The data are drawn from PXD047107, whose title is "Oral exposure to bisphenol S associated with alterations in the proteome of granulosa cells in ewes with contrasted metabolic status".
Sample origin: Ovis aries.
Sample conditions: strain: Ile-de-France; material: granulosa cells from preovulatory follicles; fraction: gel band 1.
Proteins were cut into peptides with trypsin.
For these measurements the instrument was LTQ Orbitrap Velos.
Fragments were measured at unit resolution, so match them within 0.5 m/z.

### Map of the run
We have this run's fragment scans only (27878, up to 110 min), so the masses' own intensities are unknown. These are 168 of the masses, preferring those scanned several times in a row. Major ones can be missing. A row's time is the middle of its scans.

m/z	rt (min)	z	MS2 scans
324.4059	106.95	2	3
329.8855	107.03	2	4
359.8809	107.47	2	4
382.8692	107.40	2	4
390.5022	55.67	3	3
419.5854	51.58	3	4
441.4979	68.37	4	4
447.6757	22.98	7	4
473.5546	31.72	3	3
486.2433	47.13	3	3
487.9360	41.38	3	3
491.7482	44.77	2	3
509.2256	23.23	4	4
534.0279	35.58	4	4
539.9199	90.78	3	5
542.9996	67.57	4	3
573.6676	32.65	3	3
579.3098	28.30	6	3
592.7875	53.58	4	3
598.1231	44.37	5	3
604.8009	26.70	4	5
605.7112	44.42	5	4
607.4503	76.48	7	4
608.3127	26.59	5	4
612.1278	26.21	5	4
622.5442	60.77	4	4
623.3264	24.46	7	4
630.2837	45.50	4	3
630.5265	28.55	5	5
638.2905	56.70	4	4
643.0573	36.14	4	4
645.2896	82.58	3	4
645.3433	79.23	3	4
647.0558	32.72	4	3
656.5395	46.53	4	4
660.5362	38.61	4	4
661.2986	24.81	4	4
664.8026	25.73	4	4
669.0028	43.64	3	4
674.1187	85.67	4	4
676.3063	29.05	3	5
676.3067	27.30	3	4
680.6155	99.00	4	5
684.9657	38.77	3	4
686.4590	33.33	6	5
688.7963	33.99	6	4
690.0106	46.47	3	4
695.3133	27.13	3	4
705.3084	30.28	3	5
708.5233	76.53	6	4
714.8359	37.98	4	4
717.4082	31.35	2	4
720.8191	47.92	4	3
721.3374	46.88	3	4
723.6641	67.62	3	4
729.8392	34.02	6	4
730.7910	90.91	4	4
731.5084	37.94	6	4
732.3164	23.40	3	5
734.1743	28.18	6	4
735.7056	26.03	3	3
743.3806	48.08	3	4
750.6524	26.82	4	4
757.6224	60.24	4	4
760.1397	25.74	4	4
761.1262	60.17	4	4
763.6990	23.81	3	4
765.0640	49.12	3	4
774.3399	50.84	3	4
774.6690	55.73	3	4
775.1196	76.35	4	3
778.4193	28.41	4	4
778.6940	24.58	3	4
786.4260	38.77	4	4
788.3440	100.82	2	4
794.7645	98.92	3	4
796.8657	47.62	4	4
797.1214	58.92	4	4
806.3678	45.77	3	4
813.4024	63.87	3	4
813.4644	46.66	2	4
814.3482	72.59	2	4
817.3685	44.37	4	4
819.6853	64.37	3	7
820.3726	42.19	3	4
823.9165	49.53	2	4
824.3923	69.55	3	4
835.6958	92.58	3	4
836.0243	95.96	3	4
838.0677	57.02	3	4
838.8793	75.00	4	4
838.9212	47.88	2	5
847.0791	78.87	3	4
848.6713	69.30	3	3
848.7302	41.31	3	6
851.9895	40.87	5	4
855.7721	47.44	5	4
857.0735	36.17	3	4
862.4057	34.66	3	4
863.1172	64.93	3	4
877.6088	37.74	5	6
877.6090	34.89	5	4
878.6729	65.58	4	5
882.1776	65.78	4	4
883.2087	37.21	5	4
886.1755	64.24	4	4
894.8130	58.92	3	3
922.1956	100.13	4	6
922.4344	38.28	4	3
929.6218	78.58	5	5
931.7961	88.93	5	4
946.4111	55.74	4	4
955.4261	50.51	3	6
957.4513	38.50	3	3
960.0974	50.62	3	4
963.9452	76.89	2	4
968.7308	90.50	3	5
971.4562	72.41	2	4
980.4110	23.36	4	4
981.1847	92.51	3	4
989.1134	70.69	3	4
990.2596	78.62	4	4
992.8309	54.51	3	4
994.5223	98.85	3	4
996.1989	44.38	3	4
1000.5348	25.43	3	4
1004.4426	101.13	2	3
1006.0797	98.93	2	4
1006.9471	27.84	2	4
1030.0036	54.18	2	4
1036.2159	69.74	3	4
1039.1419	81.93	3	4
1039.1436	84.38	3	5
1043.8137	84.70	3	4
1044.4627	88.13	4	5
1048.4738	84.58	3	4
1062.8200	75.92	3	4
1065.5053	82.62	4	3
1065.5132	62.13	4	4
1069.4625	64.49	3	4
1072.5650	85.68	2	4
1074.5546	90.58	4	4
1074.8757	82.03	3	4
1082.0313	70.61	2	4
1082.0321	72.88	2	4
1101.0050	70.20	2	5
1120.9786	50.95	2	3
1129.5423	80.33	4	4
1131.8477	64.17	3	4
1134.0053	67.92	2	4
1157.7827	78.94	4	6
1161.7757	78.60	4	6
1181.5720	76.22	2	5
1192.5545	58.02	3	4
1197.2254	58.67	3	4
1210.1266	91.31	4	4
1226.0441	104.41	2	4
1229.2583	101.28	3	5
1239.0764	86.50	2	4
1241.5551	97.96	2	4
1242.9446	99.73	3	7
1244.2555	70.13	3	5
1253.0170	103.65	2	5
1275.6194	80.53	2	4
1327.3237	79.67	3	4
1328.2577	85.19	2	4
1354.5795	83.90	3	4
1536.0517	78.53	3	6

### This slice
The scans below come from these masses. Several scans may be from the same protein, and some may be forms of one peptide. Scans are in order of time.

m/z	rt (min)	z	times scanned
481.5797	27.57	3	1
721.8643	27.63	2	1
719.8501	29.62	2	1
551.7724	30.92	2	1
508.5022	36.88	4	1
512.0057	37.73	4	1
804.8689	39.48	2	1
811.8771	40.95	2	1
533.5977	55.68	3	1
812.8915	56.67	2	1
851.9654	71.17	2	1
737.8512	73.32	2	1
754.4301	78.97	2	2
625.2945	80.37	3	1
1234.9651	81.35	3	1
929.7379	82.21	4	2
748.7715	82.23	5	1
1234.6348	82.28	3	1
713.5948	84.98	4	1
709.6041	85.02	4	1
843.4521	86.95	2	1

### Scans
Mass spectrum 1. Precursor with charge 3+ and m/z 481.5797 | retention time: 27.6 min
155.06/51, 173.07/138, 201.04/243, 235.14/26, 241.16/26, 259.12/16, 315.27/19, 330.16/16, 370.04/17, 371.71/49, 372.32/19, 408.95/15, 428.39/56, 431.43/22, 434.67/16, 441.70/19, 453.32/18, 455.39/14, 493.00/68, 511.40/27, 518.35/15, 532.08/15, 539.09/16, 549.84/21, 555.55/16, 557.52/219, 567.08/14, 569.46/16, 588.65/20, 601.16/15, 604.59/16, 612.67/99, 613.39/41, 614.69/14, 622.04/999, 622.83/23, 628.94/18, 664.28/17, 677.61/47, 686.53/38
ID: AEEEEILNRSPR [99%]
Protein: Calnexin (CANX, A0AC11DFG2)
Ion assignments:
  622.04 y10++
  201.04 b2
  557.52 y9++
  173.07 a2
  612.67 y10-H2O++
  493.00 y8++
  428.39 y7++
  371.71 y6++
  686.53 y11++

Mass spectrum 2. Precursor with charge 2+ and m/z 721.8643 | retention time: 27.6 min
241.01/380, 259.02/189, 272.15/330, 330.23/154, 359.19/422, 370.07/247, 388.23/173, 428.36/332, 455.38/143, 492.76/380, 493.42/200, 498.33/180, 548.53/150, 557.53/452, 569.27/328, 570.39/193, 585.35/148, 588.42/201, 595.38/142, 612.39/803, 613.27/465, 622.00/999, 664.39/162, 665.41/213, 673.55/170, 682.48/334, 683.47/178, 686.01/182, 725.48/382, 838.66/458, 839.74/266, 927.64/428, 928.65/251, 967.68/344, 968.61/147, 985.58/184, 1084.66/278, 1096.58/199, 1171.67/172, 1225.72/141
The same neutral mass as scan 1, at another charge and at about the same time. The peaks in common include that scan's y7++, y8++, y9++ and y10++.
ID: AEEEEILNRSPR [99%]
Protein: Calnexin (CANX, A0AC11DFG2)
Ion assignments:
  622.00 y10++
  557.53 y9++
  359.19 y3
  492.76 y8++
  428.36 y7++
  272.15 y2
  1084.66 b9
  588.42 b5
  498.33 y4-NH3
  1171.67 b10
  330.23 b3
  548.53 y9-H2O++
  1225.72 y10-NH3

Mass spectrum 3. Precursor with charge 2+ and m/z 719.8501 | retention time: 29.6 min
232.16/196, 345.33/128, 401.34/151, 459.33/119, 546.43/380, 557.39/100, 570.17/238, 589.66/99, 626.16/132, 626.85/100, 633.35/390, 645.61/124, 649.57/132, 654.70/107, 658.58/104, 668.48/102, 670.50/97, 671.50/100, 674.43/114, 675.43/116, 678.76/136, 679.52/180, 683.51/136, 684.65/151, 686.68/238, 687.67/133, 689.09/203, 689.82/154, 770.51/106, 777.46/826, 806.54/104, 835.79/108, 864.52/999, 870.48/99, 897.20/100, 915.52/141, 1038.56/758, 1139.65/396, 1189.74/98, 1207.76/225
ID: VSITC[+71.0371]SGSSSNIGR [90%]
Protein: Uncharacterized protein (A0AC11CP74)
Ion assignments:
  864.52 y9
  777.46 y8
  1038.56 y10
  1139.65 y11
  633.35 y6
  546.43 y5
  1207.76 b12
  232.16 y2
  401.34 b4
  345.33 y3
  459.33 y4
  806.54 b8
  626.85 y12++
  557.39 b5-H2O
  670.50 y13++

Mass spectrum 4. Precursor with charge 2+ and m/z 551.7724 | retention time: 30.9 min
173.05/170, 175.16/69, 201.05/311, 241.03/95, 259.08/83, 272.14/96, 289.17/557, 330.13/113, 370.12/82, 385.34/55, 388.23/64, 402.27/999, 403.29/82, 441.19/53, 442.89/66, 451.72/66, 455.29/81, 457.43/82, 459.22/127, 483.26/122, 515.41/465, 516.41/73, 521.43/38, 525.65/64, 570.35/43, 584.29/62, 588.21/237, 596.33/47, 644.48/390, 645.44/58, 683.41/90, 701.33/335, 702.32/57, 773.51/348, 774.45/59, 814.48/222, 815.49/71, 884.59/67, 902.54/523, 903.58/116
Compared with scan 2, the neutral mass is about 340.18 Da lighter. Shared peaks include that scan's b3 and b5. Shifted by that mass, divided by the ion's charge: scan 2's y10++ to 451.72 (y7++ here).
ID: AEEEEILNR [99%]
Protein: Calnexin (CANX, A0AC11DFG2)
Ion assignments:
  402.27 y3
  289.17 y2
  902.54 y7
  515.41 y4
  644.48 y5
  773.51 y6
  701.33 b6
  201.05 b2
  588.21 b5
  814.48 b7
  173.05 a2
  459.22 b4
  903.58 y7 isotope
  330.13 b3
  272.14 y2-NH3
  683.41 b6-H2O
  403.29 y3 isotope
  815.49 b7 isotope
  175.16 y1
  884.59 y7-H2O
  442.89 y7-H2O++
  451.72 y7++
  774.45 y6 isotope
  645.44 y5 isotope
  702.32 b6 isotope
  385.34 y3-NH3
  441.19 b4-H2O
  570.35 b5-H2O

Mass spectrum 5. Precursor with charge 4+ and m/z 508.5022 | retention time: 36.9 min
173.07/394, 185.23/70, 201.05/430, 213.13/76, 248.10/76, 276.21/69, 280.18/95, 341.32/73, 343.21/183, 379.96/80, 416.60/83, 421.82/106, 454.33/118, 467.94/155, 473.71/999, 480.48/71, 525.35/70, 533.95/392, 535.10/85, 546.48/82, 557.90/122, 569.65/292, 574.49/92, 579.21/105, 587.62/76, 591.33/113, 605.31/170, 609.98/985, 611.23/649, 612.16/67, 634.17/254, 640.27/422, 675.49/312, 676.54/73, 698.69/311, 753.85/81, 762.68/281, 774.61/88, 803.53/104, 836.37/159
ID: LSC[+57.0215]FQEEAPRPHYQLR [99%]
Protein: Extracellular matrix protein 1 (JEQ12_000810, A0A836AM15)
Ion assignments:
  609.98 b10++
  201.05 b2
  640.27 y15+++
  173.07 a2
  533.95 y8++
  698.69 y11++
  569.65 y9++
  762.68 y12++
  634.17 y10++ or y15-H2O+++
  343.21 b3-H2O
  836.37 y13++
  557.90 y13+++
  579.21 y4
  379.96 y9+++

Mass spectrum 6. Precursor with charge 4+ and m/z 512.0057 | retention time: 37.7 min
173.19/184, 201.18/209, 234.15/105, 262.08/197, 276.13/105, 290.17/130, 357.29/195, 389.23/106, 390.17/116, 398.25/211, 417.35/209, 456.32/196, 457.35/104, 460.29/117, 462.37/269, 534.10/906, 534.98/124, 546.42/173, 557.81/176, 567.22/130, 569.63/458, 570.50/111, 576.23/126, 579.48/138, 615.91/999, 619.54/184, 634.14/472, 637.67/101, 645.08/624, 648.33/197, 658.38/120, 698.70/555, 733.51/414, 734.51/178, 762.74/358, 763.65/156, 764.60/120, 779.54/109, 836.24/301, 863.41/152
Compared with scan 5, this peptide measures about 14.01 Da heavier. The peaks in common include that scan's b2, y4, y8++, y9++, y11++, y12++, y13++ and y13+++. Shifted by that mass, divided by the ion's charge: that scan's y15+++ to 645.08.
ID: LSC[+71.0371]FQEEAPRPHYQLR [90%]
Protein: Extracellular matrix protein 1 (JEQ12_000810, A0A836AM15)
Ion assignments:
  615.91 y14+++
  534.10 y8++
  645.08 y15+++
  698.70 y11++
  634.14 y10++
  569.63 y9++
  762.74 y12++
  836.24 y13++
  398.25 y3-H2O
  201.18 b2
  173.19 a2
  557.81 y13+++
  579.48 y4
  290.17 y4++
  779.54 b6

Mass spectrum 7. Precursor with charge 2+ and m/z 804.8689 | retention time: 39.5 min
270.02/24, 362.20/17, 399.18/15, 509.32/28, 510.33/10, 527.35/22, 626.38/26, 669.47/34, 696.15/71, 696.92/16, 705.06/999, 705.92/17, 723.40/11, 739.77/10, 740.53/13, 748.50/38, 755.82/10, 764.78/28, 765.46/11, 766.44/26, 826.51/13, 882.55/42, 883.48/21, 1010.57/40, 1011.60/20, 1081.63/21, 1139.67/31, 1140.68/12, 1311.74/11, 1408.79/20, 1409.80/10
ID: LSPGDEQVNC[+57.0215]FNTK [99%]
Protein: Extracellular matrix protein 1 (JEQ12_000810, A0A836AM15)
Ion assignments:
  705.06 y12++
  696.15 y12-H2O++
  882.55 y7
  1010.57 y8
  748.50 y13++
  669.47 y5
  1139.67 y9
  509.32 y4
  766.44 y6-NH3
  883.48 y7 isotope
  1011.60 y8 isotope
  826.51 b8
  1140.68 y9 isotope
  510.33 y4 isotope

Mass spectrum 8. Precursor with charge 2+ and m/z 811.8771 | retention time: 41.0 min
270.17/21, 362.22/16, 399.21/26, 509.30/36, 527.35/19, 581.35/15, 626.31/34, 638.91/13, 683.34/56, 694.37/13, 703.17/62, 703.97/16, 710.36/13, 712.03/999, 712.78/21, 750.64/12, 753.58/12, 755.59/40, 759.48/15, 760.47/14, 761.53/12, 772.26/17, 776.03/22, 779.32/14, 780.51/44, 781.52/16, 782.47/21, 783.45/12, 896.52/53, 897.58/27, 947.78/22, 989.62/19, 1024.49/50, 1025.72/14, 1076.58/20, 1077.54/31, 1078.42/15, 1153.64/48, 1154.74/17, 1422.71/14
Against scan 7, this peptide measures about 14.02 Da heavier. Recurring here: that scan's y4. Shifted by that mass, divided by the ion's charge: that scan's y5 to 683.34, y7 to 896.52, y8 to 1024.49, y9 to 1153.64, y12++ to 712.03.
ID: LSPGDEQVNC[+71.0371]FNTK [75%]; alternatively something unlisted [25%]
Protein: Extracellular matrix protein 1 (JEQ12_000810, A0A836AM15), if the peptide is right
Ion assignments:
  712.03 y12++
  683.34 y5
  896.52 y7
  1024.49 y8
  1153.64 y9
  780.51 y6-NH3
  755.59 y13++
  509.30 y4
  897.58 y7 isotope
  270.17 a3
  1154.74 y9 isotope
  362.22 y3
  781.52 y6-NH3 isotope

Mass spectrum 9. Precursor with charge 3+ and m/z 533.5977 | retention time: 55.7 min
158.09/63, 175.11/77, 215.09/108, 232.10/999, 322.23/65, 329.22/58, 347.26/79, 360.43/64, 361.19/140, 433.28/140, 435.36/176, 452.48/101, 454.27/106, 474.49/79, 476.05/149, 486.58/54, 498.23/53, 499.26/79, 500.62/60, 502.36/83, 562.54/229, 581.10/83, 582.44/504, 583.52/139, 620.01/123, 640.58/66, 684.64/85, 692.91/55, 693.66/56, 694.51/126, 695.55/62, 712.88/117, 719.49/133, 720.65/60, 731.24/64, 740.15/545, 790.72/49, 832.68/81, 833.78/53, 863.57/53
ID: C[+71.0371]GEDYKLHFIFR [75%]; alternatively something unlisted [25%]
Protein: Calnexin (CANX, A0AC11DFG2), if the peptide is right
Ion assignments:
  232.10 b2
  582.44 y4
  562.54 y8++
  435.36 y3
  361.19 b3
  583.52 y4 isotope
  719.49 y5
  620.01 y9++
  712.88 b11++ or y11++
  215.09 b2-NH3
  684.64 y10++
  832.68 y6
  175.11 y1
  322.23 y2
  360.43 y5++
  158.09 y1-NH3
  720.65 y5 isotope
  833.78 y6 isotope

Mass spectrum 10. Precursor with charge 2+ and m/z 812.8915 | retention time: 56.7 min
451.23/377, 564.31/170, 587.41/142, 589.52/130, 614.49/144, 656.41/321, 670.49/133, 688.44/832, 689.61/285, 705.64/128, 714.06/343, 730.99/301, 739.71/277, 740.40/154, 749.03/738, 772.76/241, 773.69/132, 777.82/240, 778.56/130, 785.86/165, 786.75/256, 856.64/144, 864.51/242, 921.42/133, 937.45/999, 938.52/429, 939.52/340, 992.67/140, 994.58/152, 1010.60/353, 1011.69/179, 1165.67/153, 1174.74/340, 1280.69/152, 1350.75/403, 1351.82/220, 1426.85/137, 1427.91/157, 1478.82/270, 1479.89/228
ID: VVDDWANDGWGLKK and a sodium ion in place of a proton (+21.982 Da), position not fixed by the fragments [35%]; alternatively something unlisted [65%]
Protein: Calnexin (CANX, A0AC11DFG2), if the peptide is right
Ion assignments:
  937.45 b8
  688.44 y6
  938.52 b8 isotope
  1350.75 b12
  451.23 b4
  714.06 y12++
  1174.74 y10
  689.61 y6 isotope
  1478.82 b13
  1479.89 b13 isotope
  1351.82 b12 isotope
  994.58 b9
  614.49 y5-NH3
  1426.85 y12
  670.49 y6-H2O

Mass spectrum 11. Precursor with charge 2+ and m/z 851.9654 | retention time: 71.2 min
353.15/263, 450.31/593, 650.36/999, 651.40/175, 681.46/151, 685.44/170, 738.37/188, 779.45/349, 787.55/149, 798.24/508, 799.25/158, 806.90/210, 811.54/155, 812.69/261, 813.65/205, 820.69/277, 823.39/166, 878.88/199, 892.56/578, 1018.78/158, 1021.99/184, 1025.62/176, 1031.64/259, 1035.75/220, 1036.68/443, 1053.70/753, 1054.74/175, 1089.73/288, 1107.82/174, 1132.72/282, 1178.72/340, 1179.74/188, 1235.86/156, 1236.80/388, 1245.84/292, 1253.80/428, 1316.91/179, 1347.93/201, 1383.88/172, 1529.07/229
ID: QLQALTRLEAEFQR [90%]
Protein: Extracellular matrix protein 1 (JEQ12_000810, A0A836AM15)
Ion assignments:
  650.36 y5
  1053.70 b9
  450.31 y3
  892.56 y7
  1036.68 b9-NH3
  1253.80 b11
  779.45 y6
  1132.72 y9-NH3
  353.15 b3-NH3
  1031.64 y8-NH3
  1035.75 b9-H2O
  1054.74 b9 isotope
  651.40 y5 isotope
  1383.88 b12-NH3
  811.54 b7

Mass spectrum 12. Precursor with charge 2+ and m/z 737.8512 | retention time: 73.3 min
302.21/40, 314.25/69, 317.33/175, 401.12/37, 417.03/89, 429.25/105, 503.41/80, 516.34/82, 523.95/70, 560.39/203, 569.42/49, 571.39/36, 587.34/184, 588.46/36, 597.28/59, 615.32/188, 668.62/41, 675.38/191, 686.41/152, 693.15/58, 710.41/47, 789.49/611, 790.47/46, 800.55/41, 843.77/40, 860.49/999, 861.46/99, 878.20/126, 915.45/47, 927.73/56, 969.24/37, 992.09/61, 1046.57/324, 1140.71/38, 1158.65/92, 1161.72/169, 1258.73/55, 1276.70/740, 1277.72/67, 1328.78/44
ID: VVDDWANDGWGLK [99%]
Protein: Calnexin (CANX, A0AC11DFG2)
Ion assignments:
  860.49 y8
  1276.70 y11
  789.49 y7
  1046.57 y9
  560.39 y5
  675.38 y6
  615.32 b5
  587.34 a5
  317.33 y3
  1161.72 y10
  686.41 b6
  429.25 b4
  861.46 y8 isotope
  1158.65 b10
  503.41 y4
  523.95 y9++
  314.25 b3
  1277.72 y11 isotope
  597.28 b5-H2O
  1258.73 y11-H2O
  915.45 b8
  790.47 y7 isotope
  1328.78 b12
  800.55 b7

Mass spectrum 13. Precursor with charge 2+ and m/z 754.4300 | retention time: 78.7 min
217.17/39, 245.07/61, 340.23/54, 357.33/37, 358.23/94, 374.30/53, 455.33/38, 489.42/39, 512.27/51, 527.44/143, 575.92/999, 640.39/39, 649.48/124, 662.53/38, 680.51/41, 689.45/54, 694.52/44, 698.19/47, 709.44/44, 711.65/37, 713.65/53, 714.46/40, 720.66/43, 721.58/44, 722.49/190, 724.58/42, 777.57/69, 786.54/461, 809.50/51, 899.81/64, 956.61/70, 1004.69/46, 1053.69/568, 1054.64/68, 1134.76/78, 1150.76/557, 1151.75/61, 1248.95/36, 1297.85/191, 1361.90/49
ID: LPFPPGLPTVDNIK [99%]
Protein: Extracellular matrix protein 1 (JEQ12_000810, A0A836AM15)
Ion assignments:
  575.92 y11++
  1053.69 y10
  1150.76 y11
  786.54 y7
  1297.85 y12
  722.49 b7
  527.44 y10++
  649.48 y12++
  358.23 b3
  1134.76 b11
  956.61 y9
  1054.64 y10 isotope
  1151.75 y11 isotope
  689.45 y6
  340.23 b3-H2O
  374.30 y3
  1361.90 b13
  698.19 y13++
  694.52 a7
  489.42 y4
  455.33 b4
  357.33 y3-NH3

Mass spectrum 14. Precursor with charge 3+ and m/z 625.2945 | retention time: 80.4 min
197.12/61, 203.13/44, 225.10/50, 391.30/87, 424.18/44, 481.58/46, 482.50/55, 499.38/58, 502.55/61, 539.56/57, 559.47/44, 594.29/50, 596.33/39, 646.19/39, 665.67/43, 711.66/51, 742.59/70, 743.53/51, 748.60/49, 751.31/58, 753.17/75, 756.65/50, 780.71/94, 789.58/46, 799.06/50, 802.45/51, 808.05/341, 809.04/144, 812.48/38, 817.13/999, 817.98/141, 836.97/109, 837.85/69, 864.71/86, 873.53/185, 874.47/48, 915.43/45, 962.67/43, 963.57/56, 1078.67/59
ID: KIPNPDFFEDLEPFK with a calcium ion in place of two protons (+37.947 Da) (unlocalised) [90%]
Protein: Calnexin (CANX, A0AC11DFG2)
Ion assignments:
  817.13 y13++
  808.05 y13-H2O++
  873.53 y14++
  391.30 y3
  864.71 b14++ or y14-H2O++
  742.59 b12++
  225.10 b2-NH3
  915.43 y7
  812.48 b7

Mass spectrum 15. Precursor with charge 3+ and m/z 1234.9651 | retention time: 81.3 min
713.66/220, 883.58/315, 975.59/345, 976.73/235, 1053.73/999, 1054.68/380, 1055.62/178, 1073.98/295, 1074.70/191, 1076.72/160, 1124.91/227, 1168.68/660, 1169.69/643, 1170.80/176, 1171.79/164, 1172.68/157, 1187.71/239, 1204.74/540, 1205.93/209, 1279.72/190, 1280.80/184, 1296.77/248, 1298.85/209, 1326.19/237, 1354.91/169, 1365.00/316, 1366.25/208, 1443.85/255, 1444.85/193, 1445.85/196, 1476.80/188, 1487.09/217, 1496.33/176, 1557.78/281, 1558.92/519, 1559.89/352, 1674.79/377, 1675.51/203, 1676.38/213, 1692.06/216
ID: LNKPFIFDTKPLIVQYEVNFQN[+0.9840]GIEC[+57.0215]GGAYVK [85%]; alternatively something unlisted [15%]
Protein: Calnexin (CANX, A0AC11DFG2)
Ion assignments:
  1053.73 y10
  1168.68 y11
  1054.68 y10 isotope
  1674.79 y29++
  1365.00 y24++
  883.58 y8
  1073.98 b18++
  1557.78 y14
  1443.85 y13
  1296.77 y12
  1187.71 b10-NH3
  1326.19 b22++
  713.66 b6
  1487.09 y26-H2O++
  1444.85 y13 isotope
  1279.72 y12-NH3
  1280.80 y12-NH3 isotope
  1076.72 b9

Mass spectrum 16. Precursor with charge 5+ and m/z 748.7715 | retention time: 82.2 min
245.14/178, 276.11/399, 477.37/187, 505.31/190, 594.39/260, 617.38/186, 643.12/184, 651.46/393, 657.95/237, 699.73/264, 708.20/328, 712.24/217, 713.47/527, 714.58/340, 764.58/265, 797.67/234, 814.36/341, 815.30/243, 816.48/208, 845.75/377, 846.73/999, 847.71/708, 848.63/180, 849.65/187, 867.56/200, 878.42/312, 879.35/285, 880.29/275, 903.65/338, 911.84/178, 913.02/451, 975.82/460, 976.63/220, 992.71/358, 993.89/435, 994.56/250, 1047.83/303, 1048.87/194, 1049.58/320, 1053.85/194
ID: LNKPFIFDTKPLIVQYEVNFQNGIEC[+57.0215]GGAYVK and a calcium ion in place of two protons (+37.947 Da), position not fixed by the fragments [40%]; alternatively something unlisted [60%]
Protein: Calnexin (CANX, A0AC11DFG2), if the peptide is right
Ion assignments:
  713.47 b6
  975.82 b8
  993.89 y17++
  651.46 b11++
  814.36 b14++
  708.20 b12++
  1049.58 b26+++
  1047.83 y27+++
  764.58 b13++
  594.39 y6
  976.63 b8 isotope
  911.84 y16++

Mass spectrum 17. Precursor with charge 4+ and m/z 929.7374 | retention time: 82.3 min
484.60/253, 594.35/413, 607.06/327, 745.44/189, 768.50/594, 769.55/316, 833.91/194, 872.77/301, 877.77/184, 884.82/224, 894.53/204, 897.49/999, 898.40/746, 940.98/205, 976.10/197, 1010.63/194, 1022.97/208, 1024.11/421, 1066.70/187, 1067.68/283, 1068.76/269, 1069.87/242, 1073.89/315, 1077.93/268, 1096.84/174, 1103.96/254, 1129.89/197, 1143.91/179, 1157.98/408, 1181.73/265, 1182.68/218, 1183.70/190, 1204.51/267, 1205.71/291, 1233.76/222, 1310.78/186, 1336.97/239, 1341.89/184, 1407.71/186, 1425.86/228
ID: LNKPFIFDTKPLIVQYEVNFQNGIEC[+71.0371]GGAYVK [40%]; alternatively something unlisted [60%]
Protein: Calnexin (CANX, A0AC11DFG2), if the peptide is right
Ion assignments:
  897.49 y8
  768.50 y7
  1024.11 b17++
  594.35 y6
  769.55 y7 isotope
  1073.89 b18++
  1067.68 y10
  1204.51 b20++
  1181.73 y11
  1182.68 y11 isotope
  940.98 b24+++
  1010.63 y9

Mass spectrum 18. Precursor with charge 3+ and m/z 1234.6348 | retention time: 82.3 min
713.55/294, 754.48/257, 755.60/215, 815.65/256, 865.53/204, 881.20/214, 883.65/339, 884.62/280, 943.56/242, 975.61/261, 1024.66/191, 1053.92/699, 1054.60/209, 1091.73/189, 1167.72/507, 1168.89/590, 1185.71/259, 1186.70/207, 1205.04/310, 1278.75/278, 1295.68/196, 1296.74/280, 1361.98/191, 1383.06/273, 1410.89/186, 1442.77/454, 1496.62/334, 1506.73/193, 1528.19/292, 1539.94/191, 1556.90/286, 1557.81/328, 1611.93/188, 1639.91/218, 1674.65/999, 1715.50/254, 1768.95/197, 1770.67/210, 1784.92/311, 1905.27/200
Against scan 15, the neutral mass is about 0.99 Da lighter. Shared peaks include scan 15's b6, y8 and y10.
ID: LNKPFIFDTKPLIVQYEVNFQNGIEC[+57.0215]GGAYVK [90%]
Protein: Calnexin (CANX, A0AC11DFG2)
Ion assignments:
  1053.92 y10
  1167.72 y11
  1442.77 y13
  883.65 y8
  1557.81 y14 isotope
  1784.92 y16
  713.55 b6
  1528.19 b13
  1556.90 y14
  1278.75 y12-NH3
  975.61 b8
  754.48 y7
  865.53 y8-H2O
  1295.68 y12
  1539.94 y14-NH3
  1611.93 b28++

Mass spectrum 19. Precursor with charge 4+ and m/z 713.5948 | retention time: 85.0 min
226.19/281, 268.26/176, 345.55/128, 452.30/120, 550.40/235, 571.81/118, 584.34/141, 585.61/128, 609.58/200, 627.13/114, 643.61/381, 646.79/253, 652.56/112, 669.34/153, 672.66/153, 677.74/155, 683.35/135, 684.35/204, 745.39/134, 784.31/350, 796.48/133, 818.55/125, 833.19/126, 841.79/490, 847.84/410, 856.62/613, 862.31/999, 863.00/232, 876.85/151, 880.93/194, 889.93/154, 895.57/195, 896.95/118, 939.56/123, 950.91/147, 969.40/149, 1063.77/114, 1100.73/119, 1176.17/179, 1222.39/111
ID: no reliable match

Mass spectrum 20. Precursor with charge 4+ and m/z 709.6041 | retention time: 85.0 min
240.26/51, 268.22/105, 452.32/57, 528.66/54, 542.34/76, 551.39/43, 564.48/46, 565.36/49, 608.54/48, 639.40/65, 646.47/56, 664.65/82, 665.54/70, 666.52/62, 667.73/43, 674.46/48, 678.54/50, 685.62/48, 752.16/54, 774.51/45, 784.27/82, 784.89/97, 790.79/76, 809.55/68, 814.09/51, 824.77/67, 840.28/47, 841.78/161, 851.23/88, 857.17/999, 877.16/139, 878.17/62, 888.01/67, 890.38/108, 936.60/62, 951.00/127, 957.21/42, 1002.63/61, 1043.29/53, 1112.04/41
ID: APVPTGEVYFADSFDRGTLSGWILSK, carrying a sodium ion in place of a proton (+21.982 Da) at an undetermined site [40%]; alternatively something unlisted [60%]
Protein: Calnexin (CANX, A0AC11DFG2), if the peptide is right
Ion assignments:
  857.17 y23+++
  841.78 y15++
  877.16 y16++
  268.22 b3
  784.89 y21-H2O+++
  851.23 y23-H2O+++ or y23-NH3+++
  784.27 y14++
  888.01 b16++
  936.60 b9
  452.32 y8++
  646.47 y5
  240.26 a3
  674.46 b7
  685.62 y6-H2O

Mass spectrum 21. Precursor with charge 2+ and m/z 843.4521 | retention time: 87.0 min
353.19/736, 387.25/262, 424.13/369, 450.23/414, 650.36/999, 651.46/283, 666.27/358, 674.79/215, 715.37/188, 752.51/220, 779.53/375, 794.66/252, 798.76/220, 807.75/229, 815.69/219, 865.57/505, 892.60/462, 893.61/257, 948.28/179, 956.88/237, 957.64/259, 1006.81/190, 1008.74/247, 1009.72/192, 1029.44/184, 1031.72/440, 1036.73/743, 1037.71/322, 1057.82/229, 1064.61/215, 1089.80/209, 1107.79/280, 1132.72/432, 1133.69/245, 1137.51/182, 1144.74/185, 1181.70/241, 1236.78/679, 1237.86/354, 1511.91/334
Relative to scan 11, this peptide measures about 17.03 Da lighter. Recurring here: that scan's y3, y5, y6 and y7. Moved by the same mass: scan 11's b7 to 794.66, b9 to 1036.73, b11 to 1236.78.
ID: [-17.0265]-QLQALTRLEAEFQR [99%]
Protein: Extracellular matrix protein 1 (JEQ12_000810, A0A836AM15)
Ion assignments:
  650.36 y5
  1036.73 b9
  353.19 b3
  1236.78 b11
  892.60 y7
  450.23 y3
  779.53 y6
  424.13 b4
  1237.86 b11 isotope
  1511.91 b13
  1037.71 b9 isotope
  651.46 y5 isotope
  1107.79 b10
  893.61 y7 isotope
  794.66 b7
  1008.74 a9
  1089.80 b10-H2O

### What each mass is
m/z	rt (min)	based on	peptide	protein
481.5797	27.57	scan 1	AEEEEILNRSPR	CANX
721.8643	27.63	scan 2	AEEEEILNRSPR	CANX
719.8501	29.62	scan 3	VSITC[+71.0371]SGSSSNIGR	Uncharacterized protein (A0AC11CP74)
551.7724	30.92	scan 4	AEEEEILNR	CANX
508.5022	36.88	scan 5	LSC[+57.0215]FQEEAPRPHYQLR	Extracellular matrix protein 1 (A0A836AM15)
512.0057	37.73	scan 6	LSC[+71.0371]FQEEAPRPHYQLR	Extracellular matrix protein 1 (A0A836AM15)
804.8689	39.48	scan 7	LSPGDEQVNC[+57.0215]FNTK	Extracellular matrix protein 1 (A0A836AM15)
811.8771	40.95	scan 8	LSPGDEQVNC[+71.0371]FNTK (uncertain)	Extracellular matrix protein 1 (A0A836AM15), if the peptide is right
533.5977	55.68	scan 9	C[+71.0371]GEDYKLHFIFR (uncertain)	CANX, if the peptide is right
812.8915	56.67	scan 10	VVDDWANDGWGLKK plus a sodium ion in place of a proton (+21.982 Da), site not determined (only a guess)	CANX, if the peptide is right
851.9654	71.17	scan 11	QLQALTRLEAEFQR	Extracellular matrix protein 1 (A0A836AM15)
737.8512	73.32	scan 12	VVDDWANDGWGLK	CANX
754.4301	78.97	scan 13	LPFPPGLPTVDNIK	Extracellular matrix protein 1 (A0A836AM15)
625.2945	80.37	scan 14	KIPNPDFFEDLEPFK with a calcium ion in place of two protons (+37.947 Da) (unlocalised)	CANX
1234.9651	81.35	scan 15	LNKPFIFDTKPLIVQYEVNFQN[+0.9840]GIEC[+57.0215]GGAYVK	CANX
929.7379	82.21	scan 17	LNKPFIFDTKPLIVQYEVNFQNGIEC[+71.0371]GGAYVK (only a guess)	CANX, if the peptide is right
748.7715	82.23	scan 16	LNKPFIFDTKPLIVQYEVNFQNGIEC[+57.0215]GGAYVK, carrying a calcium ion in place of two protons (+37.947 Da) at an undetermined site (only a guess)	CANX, if the peptide is right
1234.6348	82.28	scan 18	LNKPFIFDTKPLIVQYEVNFQNGIEC[+57.0215]GGAYVK	CANX
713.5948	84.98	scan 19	unlabelled	-
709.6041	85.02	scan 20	APVPTGEVYFADSFDRGTLSGWILSK, carrying a sodium ion in place of a proton (+21.982 Da) at an undetermined site (only a guess)	CANX, if the peptide is right
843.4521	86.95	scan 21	[-17.0265]-QLQALTRLEAEFQR	Extracellular matrix protein 1 (A0A836AM15)

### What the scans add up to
- Scans 1, 2, 4, 12, 14, 15 and 18: 5 peptides of Calnexin (CANX, A0AC11DFG2). These scans cover residues 186-217, 452-466, 497-509 and 625-636 of its 643 residues. Scans 9, 10, 16, 17 and 20 may belong here too.
- Scans 5, 6, 7, 11, 13 and 21: 4 peptides of Extracellular matrix protein 1 (JEQ12_000810, A0A836AM15). These scans cover residues 916-931, 946-959, 983-996 and 1138-1151 of its 1189 residues. Scan 8 may belong here too.